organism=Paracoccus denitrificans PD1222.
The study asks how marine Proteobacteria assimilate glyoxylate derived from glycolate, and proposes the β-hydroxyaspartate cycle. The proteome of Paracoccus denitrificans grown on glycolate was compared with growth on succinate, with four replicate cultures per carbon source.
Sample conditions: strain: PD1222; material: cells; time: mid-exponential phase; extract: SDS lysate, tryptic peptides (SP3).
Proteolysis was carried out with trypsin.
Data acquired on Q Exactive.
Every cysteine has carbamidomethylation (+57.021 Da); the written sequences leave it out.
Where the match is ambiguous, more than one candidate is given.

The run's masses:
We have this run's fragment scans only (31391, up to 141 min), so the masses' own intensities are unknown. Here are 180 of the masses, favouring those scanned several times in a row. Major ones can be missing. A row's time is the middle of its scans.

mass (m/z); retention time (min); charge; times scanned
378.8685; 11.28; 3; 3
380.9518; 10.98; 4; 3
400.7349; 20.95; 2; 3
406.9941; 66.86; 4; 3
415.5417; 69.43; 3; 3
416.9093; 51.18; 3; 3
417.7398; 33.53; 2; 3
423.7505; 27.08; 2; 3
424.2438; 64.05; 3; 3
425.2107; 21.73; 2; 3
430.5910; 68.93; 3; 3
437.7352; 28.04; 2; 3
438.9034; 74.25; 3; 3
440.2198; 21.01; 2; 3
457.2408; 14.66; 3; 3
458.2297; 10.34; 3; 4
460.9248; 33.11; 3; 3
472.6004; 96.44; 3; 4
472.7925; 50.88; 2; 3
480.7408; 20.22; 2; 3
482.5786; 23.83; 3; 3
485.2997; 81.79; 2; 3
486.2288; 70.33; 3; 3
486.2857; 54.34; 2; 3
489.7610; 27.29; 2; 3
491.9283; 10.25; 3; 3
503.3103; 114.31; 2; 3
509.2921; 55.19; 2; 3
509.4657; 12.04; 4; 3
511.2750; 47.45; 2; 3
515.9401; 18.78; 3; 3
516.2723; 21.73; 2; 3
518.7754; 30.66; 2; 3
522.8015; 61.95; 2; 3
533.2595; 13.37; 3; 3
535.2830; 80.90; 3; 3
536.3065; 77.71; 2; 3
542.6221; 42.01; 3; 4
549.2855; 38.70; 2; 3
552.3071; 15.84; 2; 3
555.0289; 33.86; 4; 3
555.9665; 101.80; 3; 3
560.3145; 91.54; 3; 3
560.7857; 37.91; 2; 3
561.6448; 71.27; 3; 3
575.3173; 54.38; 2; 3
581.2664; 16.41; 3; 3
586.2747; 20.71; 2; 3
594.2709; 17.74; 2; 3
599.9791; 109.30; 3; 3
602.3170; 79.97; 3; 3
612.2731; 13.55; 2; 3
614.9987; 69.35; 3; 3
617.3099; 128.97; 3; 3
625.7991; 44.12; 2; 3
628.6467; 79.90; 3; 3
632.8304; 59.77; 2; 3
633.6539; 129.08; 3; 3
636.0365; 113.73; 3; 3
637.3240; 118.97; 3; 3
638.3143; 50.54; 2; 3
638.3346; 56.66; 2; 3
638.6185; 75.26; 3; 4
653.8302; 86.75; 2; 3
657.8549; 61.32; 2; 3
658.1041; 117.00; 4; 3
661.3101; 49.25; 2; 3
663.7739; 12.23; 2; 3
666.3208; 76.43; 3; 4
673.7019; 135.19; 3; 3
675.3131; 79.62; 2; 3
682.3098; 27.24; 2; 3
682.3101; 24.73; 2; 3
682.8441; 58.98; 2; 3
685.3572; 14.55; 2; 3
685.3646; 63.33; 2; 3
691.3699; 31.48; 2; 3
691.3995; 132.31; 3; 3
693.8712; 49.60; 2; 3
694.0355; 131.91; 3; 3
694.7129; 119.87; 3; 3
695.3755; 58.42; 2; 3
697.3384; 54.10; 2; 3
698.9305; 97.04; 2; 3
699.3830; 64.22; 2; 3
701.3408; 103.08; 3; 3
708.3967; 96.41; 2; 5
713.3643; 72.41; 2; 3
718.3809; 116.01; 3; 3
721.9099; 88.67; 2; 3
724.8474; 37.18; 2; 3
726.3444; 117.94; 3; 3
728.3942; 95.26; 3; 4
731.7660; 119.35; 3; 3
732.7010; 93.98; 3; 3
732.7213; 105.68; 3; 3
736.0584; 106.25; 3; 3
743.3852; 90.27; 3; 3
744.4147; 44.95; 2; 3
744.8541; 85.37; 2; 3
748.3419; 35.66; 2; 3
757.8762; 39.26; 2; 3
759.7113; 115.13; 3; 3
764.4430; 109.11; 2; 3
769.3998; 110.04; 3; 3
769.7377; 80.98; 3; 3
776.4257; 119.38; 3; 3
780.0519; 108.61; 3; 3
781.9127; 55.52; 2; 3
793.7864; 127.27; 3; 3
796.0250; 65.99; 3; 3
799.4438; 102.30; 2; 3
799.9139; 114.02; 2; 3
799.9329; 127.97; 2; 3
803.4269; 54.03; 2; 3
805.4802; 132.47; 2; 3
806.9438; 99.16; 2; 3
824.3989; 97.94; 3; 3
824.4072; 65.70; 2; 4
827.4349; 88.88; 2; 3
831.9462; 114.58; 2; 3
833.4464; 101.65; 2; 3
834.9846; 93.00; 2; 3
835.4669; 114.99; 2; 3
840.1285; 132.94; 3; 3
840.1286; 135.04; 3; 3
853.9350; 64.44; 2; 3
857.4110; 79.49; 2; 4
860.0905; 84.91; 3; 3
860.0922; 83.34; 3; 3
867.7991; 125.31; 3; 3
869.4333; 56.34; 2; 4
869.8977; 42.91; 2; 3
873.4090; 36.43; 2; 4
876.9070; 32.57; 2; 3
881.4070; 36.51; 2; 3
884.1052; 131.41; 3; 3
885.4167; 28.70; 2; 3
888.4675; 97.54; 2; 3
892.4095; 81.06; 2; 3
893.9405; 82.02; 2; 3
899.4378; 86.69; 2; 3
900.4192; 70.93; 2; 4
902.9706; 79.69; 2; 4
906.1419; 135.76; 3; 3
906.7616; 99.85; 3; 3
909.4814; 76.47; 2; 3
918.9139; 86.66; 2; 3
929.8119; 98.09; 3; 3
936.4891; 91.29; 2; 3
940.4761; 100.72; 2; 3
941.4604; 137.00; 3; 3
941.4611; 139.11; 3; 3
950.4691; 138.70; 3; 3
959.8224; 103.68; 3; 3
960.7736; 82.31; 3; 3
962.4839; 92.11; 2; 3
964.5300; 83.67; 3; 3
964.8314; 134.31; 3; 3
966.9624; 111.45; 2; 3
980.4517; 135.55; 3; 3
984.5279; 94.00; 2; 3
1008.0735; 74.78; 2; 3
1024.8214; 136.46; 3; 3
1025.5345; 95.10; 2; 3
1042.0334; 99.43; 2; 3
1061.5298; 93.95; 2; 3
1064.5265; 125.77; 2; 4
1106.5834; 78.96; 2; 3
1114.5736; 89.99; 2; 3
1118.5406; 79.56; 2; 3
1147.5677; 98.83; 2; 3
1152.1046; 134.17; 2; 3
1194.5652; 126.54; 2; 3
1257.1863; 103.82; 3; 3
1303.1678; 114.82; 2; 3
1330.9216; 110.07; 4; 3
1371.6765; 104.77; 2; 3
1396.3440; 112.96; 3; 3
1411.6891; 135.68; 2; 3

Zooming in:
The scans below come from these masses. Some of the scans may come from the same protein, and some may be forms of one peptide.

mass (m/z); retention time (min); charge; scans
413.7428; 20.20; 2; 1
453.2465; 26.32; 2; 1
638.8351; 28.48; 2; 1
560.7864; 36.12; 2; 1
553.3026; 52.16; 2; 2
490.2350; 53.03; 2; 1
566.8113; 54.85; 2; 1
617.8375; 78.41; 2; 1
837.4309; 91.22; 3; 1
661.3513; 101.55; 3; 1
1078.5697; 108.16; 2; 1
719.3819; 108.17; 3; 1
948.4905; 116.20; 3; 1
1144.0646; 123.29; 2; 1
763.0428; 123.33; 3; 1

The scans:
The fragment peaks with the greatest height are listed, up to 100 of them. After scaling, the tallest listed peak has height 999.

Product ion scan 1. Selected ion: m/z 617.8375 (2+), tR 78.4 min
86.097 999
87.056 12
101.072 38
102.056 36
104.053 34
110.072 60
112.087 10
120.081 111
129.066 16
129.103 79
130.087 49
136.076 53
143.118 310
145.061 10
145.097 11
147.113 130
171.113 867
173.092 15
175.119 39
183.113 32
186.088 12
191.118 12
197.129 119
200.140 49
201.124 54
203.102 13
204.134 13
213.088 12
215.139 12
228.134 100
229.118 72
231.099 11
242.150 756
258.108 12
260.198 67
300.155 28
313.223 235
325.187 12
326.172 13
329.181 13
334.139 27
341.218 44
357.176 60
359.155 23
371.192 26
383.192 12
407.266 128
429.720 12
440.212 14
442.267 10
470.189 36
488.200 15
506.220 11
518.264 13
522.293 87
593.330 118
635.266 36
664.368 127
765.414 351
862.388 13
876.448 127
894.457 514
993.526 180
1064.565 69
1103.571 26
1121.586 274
Fragment assignments: 86.097 [Imm-L/I], 101.072 [int. GA-CO], 102.056 [Imm-E], 120.081 [Imm-F], 129.066 [int. GA], 129.103 [y1-H2O], 130.087 [y1-NH3], 143.118 [a2], 145.097 [int. TA-CO], 147.113 [y1], 171.113 [b2], 173.092 [int. TA], 201.124 [int. VE-CO], 203.102 [int. ET-CO], 213.088 [int. ET-H2O], 228.134 [int. GAV], 229.118 [int. VE], 231.099 [int. ET], 242.150 [b3], 258.108 [int. AAD], 260.198 [y2], 300.155 [int. AVE], 313.223 [a4], 334.139 [int. ADF], 341.218 [b4], 357.176 [int. GAVE], 359.155 [int. TAAD], 407.266 [y3], 522.293 [y4], 593.330 [y5], 664.368 [y6], 765.414 [y7], 876.448 [y8-H2O], 894.457 [y8], 993.526 [y9], 1064.565 [y10], 1103.571 [y11-H2O], 1121.586 [y11]
Sequence: IGAVETAADFLK
Probability: 0.99
Protein: Pilus assembly protein HicB (Pden_0104, A1AY77)

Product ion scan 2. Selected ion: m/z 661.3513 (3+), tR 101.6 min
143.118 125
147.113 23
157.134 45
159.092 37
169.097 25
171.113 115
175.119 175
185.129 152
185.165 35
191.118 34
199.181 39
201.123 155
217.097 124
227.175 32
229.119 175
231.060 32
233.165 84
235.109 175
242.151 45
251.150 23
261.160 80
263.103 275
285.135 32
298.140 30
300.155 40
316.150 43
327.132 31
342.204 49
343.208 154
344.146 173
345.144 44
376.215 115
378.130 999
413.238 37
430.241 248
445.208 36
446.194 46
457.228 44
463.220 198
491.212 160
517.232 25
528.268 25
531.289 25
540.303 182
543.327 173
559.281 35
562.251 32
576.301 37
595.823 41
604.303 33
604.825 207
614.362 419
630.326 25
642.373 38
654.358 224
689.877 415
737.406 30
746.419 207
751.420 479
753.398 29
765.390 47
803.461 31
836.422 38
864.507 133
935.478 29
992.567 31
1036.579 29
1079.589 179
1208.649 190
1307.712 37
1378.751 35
Fragment assignments: 143.118 [int. AV-CO], 157.134 [int. LA-CO], 169.097 [int. PA], 171.113 [int. AV], 175.119 [y1], 185.129 [int. LA], 199.181 [int. LL-CO], 201.123 [int. LS], 227.175 [int. LL], 229.119 [int. DL], 231.060 [int. DD], 235.109 [a2], 242.151 [int. QL], 251.150 [int. LH], 263.103 [b2], 298.140 [int. VES-H2O], 300.155 [int. AVE], 316.150 [int. VES], 327.132 [int. ESQ-H2O], 342.204 [int. DLL], 343.208 [y3], 344.146 [int. DDL], 345.144 [int. ESQ], 376.215 [y7^2+], 378.130 [b3], 413.238 [int. DLLA], 430.241 [y4], 457.228 [int. DDLL], 463.220 [a4], 491.212 [b4], 531.289 [y10-H2O^2+], 540.303 [y10^2+], 543.327 [y5], 576.301 [a5], 595.823 [y11-H2O^2+], 604.303 [b5], 604.825 [y11^2+], 614.362 [y6], 654.358 [y12^2+], 689.877 [y13^2+], 737.406 [y14-H2O^2+], 746.419 [y14^2+], 751.420 [y7], 864.507 [y8], 992.567 [y9], 1079.589 [y10], 1208.649 [y11], 1307.712 [y12], 1378.751 [y13]
Sequence: FDDLLAVESQLHALSPAR
Probability: 0.99
Protein: 4-hydroxybenzoyl-CoA thioesterase (Pden_0682, A1AZV0)

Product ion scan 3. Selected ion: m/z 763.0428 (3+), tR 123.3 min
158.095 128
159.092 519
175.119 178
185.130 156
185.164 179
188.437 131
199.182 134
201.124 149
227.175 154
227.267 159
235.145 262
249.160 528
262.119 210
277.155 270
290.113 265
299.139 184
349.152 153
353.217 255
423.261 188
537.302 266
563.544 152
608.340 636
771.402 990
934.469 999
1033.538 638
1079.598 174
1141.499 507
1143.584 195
Fragment assignments: 185.130 [int. LA], 249.160 [a2], 277.155 [b2], 349.152 [int. YAN], 423.261 [y3], 537.302 [y4], 608.340 [y5], 771.402 [y6], 934.469 [y7], 1033.538 [y8], 1141.499 [b10]
Sequence: IYYEDTDLAGIVYYANYLK
Probability: 0.90
Protein: 4-hydroxybenzoyl-CoA thioesterase (Pden_0682, A1AZV0)

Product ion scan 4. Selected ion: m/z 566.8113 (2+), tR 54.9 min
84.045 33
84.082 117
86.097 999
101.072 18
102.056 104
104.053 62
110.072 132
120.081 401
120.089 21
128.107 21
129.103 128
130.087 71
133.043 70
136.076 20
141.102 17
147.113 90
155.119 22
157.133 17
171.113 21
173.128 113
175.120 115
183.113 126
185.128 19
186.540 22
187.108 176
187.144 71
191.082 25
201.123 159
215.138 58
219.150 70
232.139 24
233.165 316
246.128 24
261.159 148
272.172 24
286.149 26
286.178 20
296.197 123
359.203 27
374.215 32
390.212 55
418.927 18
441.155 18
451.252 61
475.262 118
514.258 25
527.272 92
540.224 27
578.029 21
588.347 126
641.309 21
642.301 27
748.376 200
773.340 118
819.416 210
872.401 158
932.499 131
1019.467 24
Fragment assignments: 86.097 [Imm-L/I], 133.043 [Imm-C(cam)], 157.133 [int. LA-CO], 173.128 [a2], 175.120 [y1], 183.113 [b2-H2O], 185.128 [int. LA], 187.144 [int. TL-CO], 201.123 [b2], 215.138 [int. TL], 232.139 [y2], 286.149 [y3-NH3], 286.178 [int. TLA], 296.197 [b3-H2O], 374.215 [y4], 475.262 [y5], 588.347 [y6], 748.376 [y7], 819.416 [y8], 932.499 [y9]
Sequence: VTLACLTAAGR
Probability: 0.99
Protein: 4-hydroxybenzoyl-CoA thioesterase (Pden_0682, A1AZV0)

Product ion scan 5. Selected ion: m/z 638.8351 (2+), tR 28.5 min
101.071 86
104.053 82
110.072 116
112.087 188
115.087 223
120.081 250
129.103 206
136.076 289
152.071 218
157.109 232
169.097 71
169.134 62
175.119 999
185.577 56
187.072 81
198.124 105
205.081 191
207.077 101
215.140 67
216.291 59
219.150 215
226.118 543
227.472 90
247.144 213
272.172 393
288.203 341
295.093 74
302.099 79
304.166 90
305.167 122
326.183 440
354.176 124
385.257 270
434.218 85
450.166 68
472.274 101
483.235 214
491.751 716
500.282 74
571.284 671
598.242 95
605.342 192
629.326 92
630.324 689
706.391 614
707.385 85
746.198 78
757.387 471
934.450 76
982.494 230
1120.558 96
Fragment assignments: 112.087 [Imm-R-NH3], 136.076 [Imm-Y], 157.109 [y1-H2O], 175.119 [y1], 272.172 [y5^2+], 326.183 [y3-NH3], 571.284 [b5], 630.324 [p-NH3^2+], 706.391 [y6], 934.450 [b8], 1120.558 [y10]
Sequence: RVEADYLSPAR
Probability: 0.99
Protein: 4-hydroxybenzoyl-CoA thioesterase (Pden_0682, A1AZV0)

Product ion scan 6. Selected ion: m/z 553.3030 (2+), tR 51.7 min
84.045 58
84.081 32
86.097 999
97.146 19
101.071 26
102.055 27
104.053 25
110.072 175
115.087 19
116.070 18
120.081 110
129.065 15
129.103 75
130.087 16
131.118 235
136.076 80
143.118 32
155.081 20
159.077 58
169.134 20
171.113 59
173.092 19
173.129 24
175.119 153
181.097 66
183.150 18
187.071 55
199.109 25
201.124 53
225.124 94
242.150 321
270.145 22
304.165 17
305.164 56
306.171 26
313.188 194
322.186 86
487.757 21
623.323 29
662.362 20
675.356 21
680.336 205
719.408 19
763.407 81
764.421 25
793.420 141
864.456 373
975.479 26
Fragment assignments: 84.045 [Imm-E-H2O], 86.097 [Imm-L/I], 101.071 [Imm-Q], 102.055 [Imm-E], 120.081 [Imm-F], 129.065 [int. GA], 143.118 [int. LG-CO], 155.081 [int. AT-H2O], 171.113 [int. LG], 173.092 [int. AT], 175.119 [y1], 225.124 [b2-NH3], 242.150 [b2], 305.164 [y2-NH3], 313.188 [b3], 322.186 [y2], 487.757 [y9-H2O^2+], 680.336 [y6], 793.420 [y7], 864.456 [y8]
Sequence: LQALGATEFR
Probability: 0.99
Protein: Glyoxalase/bleomycin resistance protein/dioxygenase (Pden_2379, A1B4M5)

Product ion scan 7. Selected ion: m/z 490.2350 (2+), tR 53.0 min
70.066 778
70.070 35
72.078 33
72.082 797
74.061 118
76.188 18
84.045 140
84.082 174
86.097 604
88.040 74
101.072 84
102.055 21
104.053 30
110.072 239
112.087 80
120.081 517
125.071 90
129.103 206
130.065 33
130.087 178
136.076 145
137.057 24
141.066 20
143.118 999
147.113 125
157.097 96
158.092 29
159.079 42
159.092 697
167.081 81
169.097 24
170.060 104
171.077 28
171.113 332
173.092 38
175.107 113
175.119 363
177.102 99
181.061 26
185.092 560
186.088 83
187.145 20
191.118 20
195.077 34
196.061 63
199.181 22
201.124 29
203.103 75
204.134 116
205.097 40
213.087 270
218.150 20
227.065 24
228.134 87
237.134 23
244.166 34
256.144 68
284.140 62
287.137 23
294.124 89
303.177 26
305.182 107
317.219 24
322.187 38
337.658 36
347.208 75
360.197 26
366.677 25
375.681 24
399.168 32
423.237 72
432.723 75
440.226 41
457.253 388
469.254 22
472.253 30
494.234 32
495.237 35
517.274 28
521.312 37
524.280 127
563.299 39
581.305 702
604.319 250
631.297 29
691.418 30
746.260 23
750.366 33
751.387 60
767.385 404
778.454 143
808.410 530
Fragment assignments: 70.066 [Imm-P], 74.061 [Imm-T], 88.040 [a1], 112.087 [Imm-R-NH3], 120.081 [Imm-F], 158.092 [y1-NH3], 159.092 [Imm-W], 175.119 [y1], 185.092 [a2], 195.077 [b2-H2O], 213.087 [b2], 322.187 [y2], 375.681 [y6-NH3^2+], 399.168 [b3], 423.237 [y3], 432.723 [y7^2+], 524.280 [y4], 563.299 [y5-H2O], 581.305 [y5], 750.366 [y6-NH3], 767.385 [y6]
Sequence: DPWGTTFR
Probability: 0.99
Protein: Glyoxalase/bleomycin resistance protein/dioxygenase (Pden_2379, A1B4M5)

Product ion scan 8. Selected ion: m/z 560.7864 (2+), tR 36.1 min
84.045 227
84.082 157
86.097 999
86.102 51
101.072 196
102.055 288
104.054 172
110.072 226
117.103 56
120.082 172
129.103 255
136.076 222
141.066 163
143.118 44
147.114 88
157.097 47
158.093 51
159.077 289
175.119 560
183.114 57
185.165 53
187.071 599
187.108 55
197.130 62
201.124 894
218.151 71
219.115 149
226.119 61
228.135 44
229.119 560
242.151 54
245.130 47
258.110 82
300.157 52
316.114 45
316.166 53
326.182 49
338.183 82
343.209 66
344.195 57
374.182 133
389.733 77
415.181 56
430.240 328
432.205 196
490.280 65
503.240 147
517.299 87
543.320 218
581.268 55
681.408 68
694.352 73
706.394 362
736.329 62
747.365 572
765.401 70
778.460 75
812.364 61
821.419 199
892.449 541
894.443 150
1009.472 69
Compared with scan 5, the neutral mass is about 156.10 Da lighter. The peaks in common include scan 5's y1 and y6. Shifted by that mass: that scan's b5 to 415.181 (b4 here).
Fragment assignments: 84.045 [Imm-E-H2O], 86.097 [Imm-L/I], 102.055 [Imm-E], 136.076 [Imm-Y], 158.093 [y1-NH3], 159.077 [int. AD-CO], 175.119 [y1], 187.071 [int. AD], 201.124 [a2], 229.119 [b2], 300.157 [b3], 316.114 [int. EAD], 326.182 [y3-NH3], 343.209 [y3], 415.181 [b4], 430.240 [y4], 543.320 [y5], 706.394 [y6], 821.419 [y7], 892.449 [y8]
Sequence: VEADYLSPAR
Probability: 0.99
Protein: 4-hydroxybenzoyl-CoA thioesterase (Pden_0682, A1AZV0)

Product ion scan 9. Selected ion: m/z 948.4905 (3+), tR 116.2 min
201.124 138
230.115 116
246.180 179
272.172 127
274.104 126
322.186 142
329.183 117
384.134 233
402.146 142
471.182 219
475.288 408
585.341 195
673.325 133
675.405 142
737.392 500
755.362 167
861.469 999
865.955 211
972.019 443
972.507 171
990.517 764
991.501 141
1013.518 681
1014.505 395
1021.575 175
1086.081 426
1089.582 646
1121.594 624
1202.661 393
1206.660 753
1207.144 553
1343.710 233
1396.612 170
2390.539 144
Fragment assignments: 230.115 [int. GAT], 274.104 [b3], 322.186 [y2], 329.183 [int. SAGL], 471.182 [b6-H2O], 673.325 [b8], 737.392 [y13^2+], 865.955 [y16^2+], 972.019 [y18^2+], 990.517 [b20^2+], 1021.575 [y19^2+], 1086.081 [y20^2+], 1121.594 [y21^2+], 1206.660 [y23^2+]
Sequence: SADSAGLAEVVLAADPDRLQALGATEFR
Probability: 0.90
Also possible: LAGPFVENGQPCGSLLIVEGESLTQVK isolated at M+1 (prob. 0.05)
The evidence is split between these peptides.
Protein: Glyoxalase/bleomycin resistance protein/dioxygenase (Pden_2379, A1B4M5)

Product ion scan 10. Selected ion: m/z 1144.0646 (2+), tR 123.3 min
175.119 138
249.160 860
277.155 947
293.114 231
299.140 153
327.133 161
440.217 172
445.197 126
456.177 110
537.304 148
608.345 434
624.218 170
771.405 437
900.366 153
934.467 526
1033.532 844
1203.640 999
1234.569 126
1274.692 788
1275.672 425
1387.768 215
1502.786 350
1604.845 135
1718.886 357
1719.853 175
Same neutral mass as scan 3, at another charge and at about the same time. Shared peaks include that scan's b2, y4, y5, y6, y7 and y8.
Fragment assignments: 249.160 [a2], 277.155 [b2], 293.114 [int. YE], 299.140 [int. YY-CO], 327.133 [int. YY], 440.217 [b3], 445.197 [int. DTDL], 456.177 [int. YYE], 537.304 [y4], 608.345 [y5], 771.405 [y6], 900.366 [b7], 934.467 [y7], 1033.532 [y8], 1203.640 [y10], 1274.692 [y11], 1387.768 [y12], 1502.786 [y13], 1718.886 [y15]
Sequence: IYYEDTDLAGIVYYANYLK
Probability: 0.99
Protein: 4-hydroxybenzoyl-CoA thioesterase (Pden_0682, A1AZV0)

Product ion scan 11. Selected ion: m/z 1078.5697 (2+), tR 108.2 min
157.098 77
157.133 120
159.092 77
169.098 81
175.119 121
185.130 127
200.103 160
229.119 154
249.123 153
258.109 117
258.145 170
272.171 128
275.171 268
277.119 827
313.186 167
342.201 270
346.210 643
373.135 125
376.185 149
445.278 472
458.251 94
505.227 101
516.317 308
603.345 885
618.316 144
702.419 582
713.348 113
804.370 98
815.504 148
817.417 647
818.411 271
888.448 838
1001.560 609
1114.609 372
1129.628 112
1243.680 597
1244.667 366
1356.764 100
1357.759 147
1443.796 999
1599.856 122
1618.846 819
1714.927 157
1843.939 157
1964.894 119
Fragment assignments: 157.098 [int. GV], 157.133 [a2], 159.092 [Imm-W], 185.130 [b2], 200.103 [int. AQ], 258.109 [int. QE], 258.145 [y2-NH3], 275.171 [y2], 313.186 [b3], 346.210 [y3], 373.135 [int. QED], 445.278 [y4], 516.317 [y5], 603.345 [y6], 702.419 [y7], 713.348 [b7], 815.504 [y8], 1001.560 [y9], 1129.628 [y10], 1243.680 [y11], 1356.764 [y12], 1357.759 [y12 iso1], 1443.796 [y13], 1599.856 [y15], 1714.927 [y16], 1843.939 [y17]
Sequence: LAQEDGVSLNQWIVSAVAQK
Probability: 0.99
Protein: Pilus assembly protein HicB (Pden_0104, A1AY77)

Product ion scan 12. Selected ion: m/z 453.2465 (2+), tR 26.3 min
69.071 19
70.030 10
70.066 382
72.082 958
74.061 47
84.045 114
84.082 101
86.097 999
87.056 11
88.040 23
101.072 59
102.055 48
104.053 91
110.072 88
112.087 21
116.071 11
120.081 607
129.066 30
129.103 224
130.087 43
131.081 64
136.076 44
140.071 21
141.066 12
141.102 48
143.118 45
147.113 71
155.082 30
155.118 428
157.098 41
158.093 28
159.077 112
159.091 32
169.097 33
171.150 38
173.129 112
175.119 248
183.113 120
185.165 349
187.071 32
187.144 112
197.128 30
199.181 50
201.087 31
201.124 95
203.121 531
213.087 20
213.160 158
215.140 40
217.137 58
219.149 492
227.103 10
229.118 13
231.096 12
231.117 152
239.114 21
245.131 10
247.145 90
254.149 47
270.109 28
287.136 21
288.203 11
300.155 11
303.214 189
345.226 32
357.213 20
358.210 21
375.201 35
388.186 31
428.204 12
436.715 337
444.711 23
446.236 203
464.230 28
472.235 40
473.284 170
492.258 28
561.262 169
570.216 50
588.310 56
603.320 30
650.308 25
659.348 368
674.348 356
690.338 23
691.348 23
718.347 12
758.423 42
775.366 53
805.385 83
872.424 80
Fragment assignments: 72.082 [Imm-V], 84.045 [Imm-Q-NH3], 86.097 [Imm-L/I], 88.040 [Imm-D], 101.072 [Imm-Q], 112.087 [Imm-R-NH3], 120.081 [Imm-F], 158.093 [y1-NH3], 159.077 [int. AD-CO], 175.119 [y1], 187.071 [int. AD], 219.149 [a2], 247.145 [b2], 288.203 [y2], 345.226 [y3], 473.284 [y4], 561.262 [b5], 588.310 [y5], 659.348 [y6], 758.423 [y7]
Sequence: FVADQGIR
Probability: 0.99
Protein: Glyoxalase/bleomycin resistance protein/dioxygenase (Pden_2379, A1B4M5)

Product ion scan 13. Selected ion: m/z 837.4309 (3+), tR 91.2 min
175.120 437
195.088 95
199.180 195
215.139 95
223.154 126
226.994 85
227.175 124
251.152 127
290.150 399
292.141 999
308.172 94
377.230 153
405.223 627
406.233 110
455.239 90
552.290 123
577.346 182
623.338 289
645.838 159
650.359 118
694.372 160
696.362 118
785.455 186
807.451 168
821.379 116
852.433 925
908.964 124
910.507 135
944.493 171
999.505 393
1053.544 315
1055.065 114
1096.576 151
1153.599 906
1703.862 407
Fragment assignments: 175.120 [y1], 195.088 [int. GH], 223.154 [int. HL-CO], 251.152 [int. HL], 290.150 [int. FAA], 292.141 [b3], 308.172 [int. GHL], 377.230 [a4], 405.223 [b4], 455.239 [int. GHLF], 552.290 [b5], 623.338 [b6], 645.838 [y11^2+], 650.359 [y5], 694.372 [b7], 696.362 [y12^2+], 807.451 [b8], 852.433 [y16^2+], 908.964 [y17^2+], 910.507 [y7], 944.493 [y18^2+], 1053.544 [y20^2+], 1096.576 [y9], 1153.599 [y10], 1703.862 [y16]
Sequence: PGHLFAALPGSATHGGEFIQYALR
Probability: 0.90

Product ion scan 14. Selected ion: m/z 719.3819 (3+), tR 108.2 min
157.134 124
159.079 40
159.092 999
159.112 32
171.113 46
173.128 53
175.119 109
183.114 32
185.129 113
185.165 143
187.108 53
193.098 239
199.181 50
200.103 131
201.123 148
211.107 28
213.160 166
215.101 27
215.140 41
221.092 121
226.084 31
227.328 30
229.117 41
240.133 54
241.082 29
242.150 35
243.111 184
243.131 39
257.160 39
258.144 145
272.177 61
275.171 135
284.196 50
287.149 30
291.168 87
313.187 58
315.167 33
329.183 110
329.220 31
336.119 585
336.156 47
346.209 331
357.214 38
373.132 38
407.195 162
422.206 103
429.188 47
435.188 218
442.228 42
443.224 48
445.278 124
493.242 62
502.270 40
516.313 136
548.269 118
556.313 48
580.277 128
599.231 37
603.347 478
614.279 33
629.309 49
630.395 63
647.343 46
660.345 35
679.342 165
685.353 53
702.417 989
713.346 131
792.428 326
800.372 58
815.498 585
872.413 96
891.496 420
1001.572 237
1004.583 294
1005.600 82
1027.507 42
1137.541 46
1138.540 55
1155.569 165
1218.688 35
Same neutral mass as scan 11, in a different charge state and at about the same time. Shared peaks include that scan's y2, y3, y4, y5, y6, y7, y8 and y9.
Fragment assignments: 157.134 [a2], 159.092 [Imm-W], 159.112 [int. VS-CO], 171.113 [int. AV], 173.128 [int. SL-CO], 183.114 [int. SL-H2O], 185.129 [b2], 185.165 [int. IV-CO], 187.108 [int. VS], 200.103 [int. AQ], 201.123 [int. SL], 213.160 [int. IV], 242.150 [int. AVA], 243.111 [int. NQ], 257.160 [y2-H2O], 258.144 [y2-NH3], 275.171 [y2], 313.187 [b3], 315.167 [int. SLN], 329.183 [y3-NH3], 346.209 [y3], 357.214 [int. GVSL], 429.188 [int. NQW], 442.228 [b4], 443.224 [int. SLNQ], 445.278 [y4], 516.313 [y5], 556.313 [y10-H2O^2+], 603.347 [y6], 614.279 [b6], 685.353 [a7], 702.417 [y7], 713.346 [b7], 800.372 [b8], 815.498 [y8], 1001.572 [y9], 1027.507 [b10], 1138.540 [b11-NH3], 1155.569 [b11]
Sequence: LAQEDGVSLNQWIVSAVAQK
Probability: 0.99
Protein: Pilus assembly protein HicB (Pden_0104, A1AY77)

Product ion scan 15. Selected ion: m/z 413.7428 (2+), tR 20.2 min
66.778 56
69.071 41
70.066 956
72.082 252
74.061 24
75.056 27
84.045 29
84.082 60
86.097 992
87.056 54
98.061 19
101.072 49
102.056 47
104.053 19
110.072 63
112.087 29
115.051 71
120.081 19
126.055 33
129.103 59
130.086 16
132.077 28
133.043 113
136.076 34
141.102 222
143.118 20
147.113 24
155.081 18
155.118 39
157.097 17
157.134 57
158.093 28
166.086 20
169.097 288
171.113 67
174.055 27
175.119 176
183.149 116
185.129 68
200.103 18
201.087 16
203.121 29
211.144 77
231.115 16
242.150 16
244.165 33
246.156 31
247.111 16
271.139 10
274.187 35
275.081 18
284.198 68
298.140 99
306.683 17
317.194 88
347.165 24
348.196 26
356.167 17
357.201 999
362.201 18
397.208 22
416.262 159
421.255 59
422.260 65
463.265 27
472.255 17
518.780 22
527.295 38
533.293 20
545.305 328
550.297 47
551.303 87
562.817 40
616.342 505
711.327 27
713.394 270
Fragment assignments: 70.066 [Imm-P], 72.082 [Imm-V], 84.045 [Imm-E-H2O], 86.097 [Imm-L/I], 102.056 [Imm-E], 112.087 [Imm-R-NH3], 141.102 [int. PA-CO], 143.118 [int. VA-CO], 158.093 [y1-NH3], 169.097 [int. PA], 171.113 [int. VA], 175.119 [y1], 183.149 [a2], 201.087 [int. AE], 211.144 [b2], 242.150 [int. VAA], 246.156 [y2], 298.140 [int. PAE], 317.194 [y3], 348.196 [y7-H2O^2+], 357.201 [y7^2+], 397.208 [int. PAEV], 416.262 [y4], 527.295 [y5-H2O], 545.305 [y5], 616.342 [y6], 713.394 [y7]
Sequence: IPAEVAAR
Probability: 0.99
Protein: 4-hydroxybenzoyl-CoA thioesterase (Pden_0682, A1AZV0)

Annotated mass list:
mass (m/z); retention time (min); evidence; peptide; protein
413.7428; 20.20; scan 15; IPAEVAAR; 4-hydroxybenzoyl-CoA thioesterase (A1AZV0)
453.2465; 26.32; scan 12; FVADQGIR; Glyoxalase/bleomycin resistance protein/dioxygenase (A1B4M5)
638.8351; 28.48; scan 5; RVEADYLSPAR; 4-hydroxybenzoyl-CoA thioesterase (A1AZV0)
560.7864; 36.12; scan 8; VEADYLSPAR; 4-hydroxybenzoyl-CoA thioesterase (A1AZV0)
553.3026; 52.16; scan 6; LQALGATEFR; Glyoxalase/bleomycin resistance protein/dioxygenase (A1B4M5)
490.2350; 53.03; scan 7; DPWGTTFR; Glyoxalase/bleomycin resistance protein/dioxygenase (A1B4M5)
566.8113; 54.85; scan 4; VTLACLTAAGR; 4-hydroxybenzoyl-CoA thioesterase (A1AZV0)
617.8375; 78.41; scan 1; IGAVETAADFLK; Pilus assembly protein HicB (A1AY77)
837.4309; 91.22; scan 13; PGHLFAALPGSATHGGEFIQYALR; -
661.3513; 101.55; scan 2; FDDLLAVESQLHALSPAR; 4-hydroxybenzoyl-CoA thioesterase (A1AZV0)
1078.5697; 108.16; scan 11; LAQEDGVSLNQWIVSAVAQK; Pilus assembly protein HicB (A1AY77)
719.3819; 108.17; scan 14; LAQEDGVSLNQWIVSAVAQK; Pilus assembly protein HicB (A1AY77)
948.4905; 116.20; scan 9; SADSAGLAEVVLAADPDRLQALGATEFR; Glyoxalase/bleomycin resistance protein/dioxygenase (A1B4M5)
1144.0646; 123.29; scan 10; IYYEDTDLAGIVYYANYLK; 4-hydroxybenzoyl-CoA thioesterase (A1AZV0)
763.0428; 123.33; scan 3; IYYEDTDLAGIVYYANYLK; 4-hydroxybenzoyl-CoA thioesterase (A1AZV0)

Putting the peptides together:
- Scans 1, 11 and 14: 2 peptides of Pilus assembly protein HicB (Pden_0104, A1AY77). These scans cover residues 24-55 of its 86 residues.
- Scans 2, 3, 4, 5, 8, 10 and 15: 6 peptides of 4-hydroxybenzoyl-CoA thioesterase (Pden_0682, A1AZV0). These scans cover residues 8-26, 57-85, 104-114 and 118-125 of its 134 residues.
- Scans 6, 7, 9 and 12: 4 peptides of Glyoxalase/bleomycin resistance protein/dioxygenase (Pden_2379, A1B4M5). These scans cover residues 89-96 and 224-259 of its 264 residues.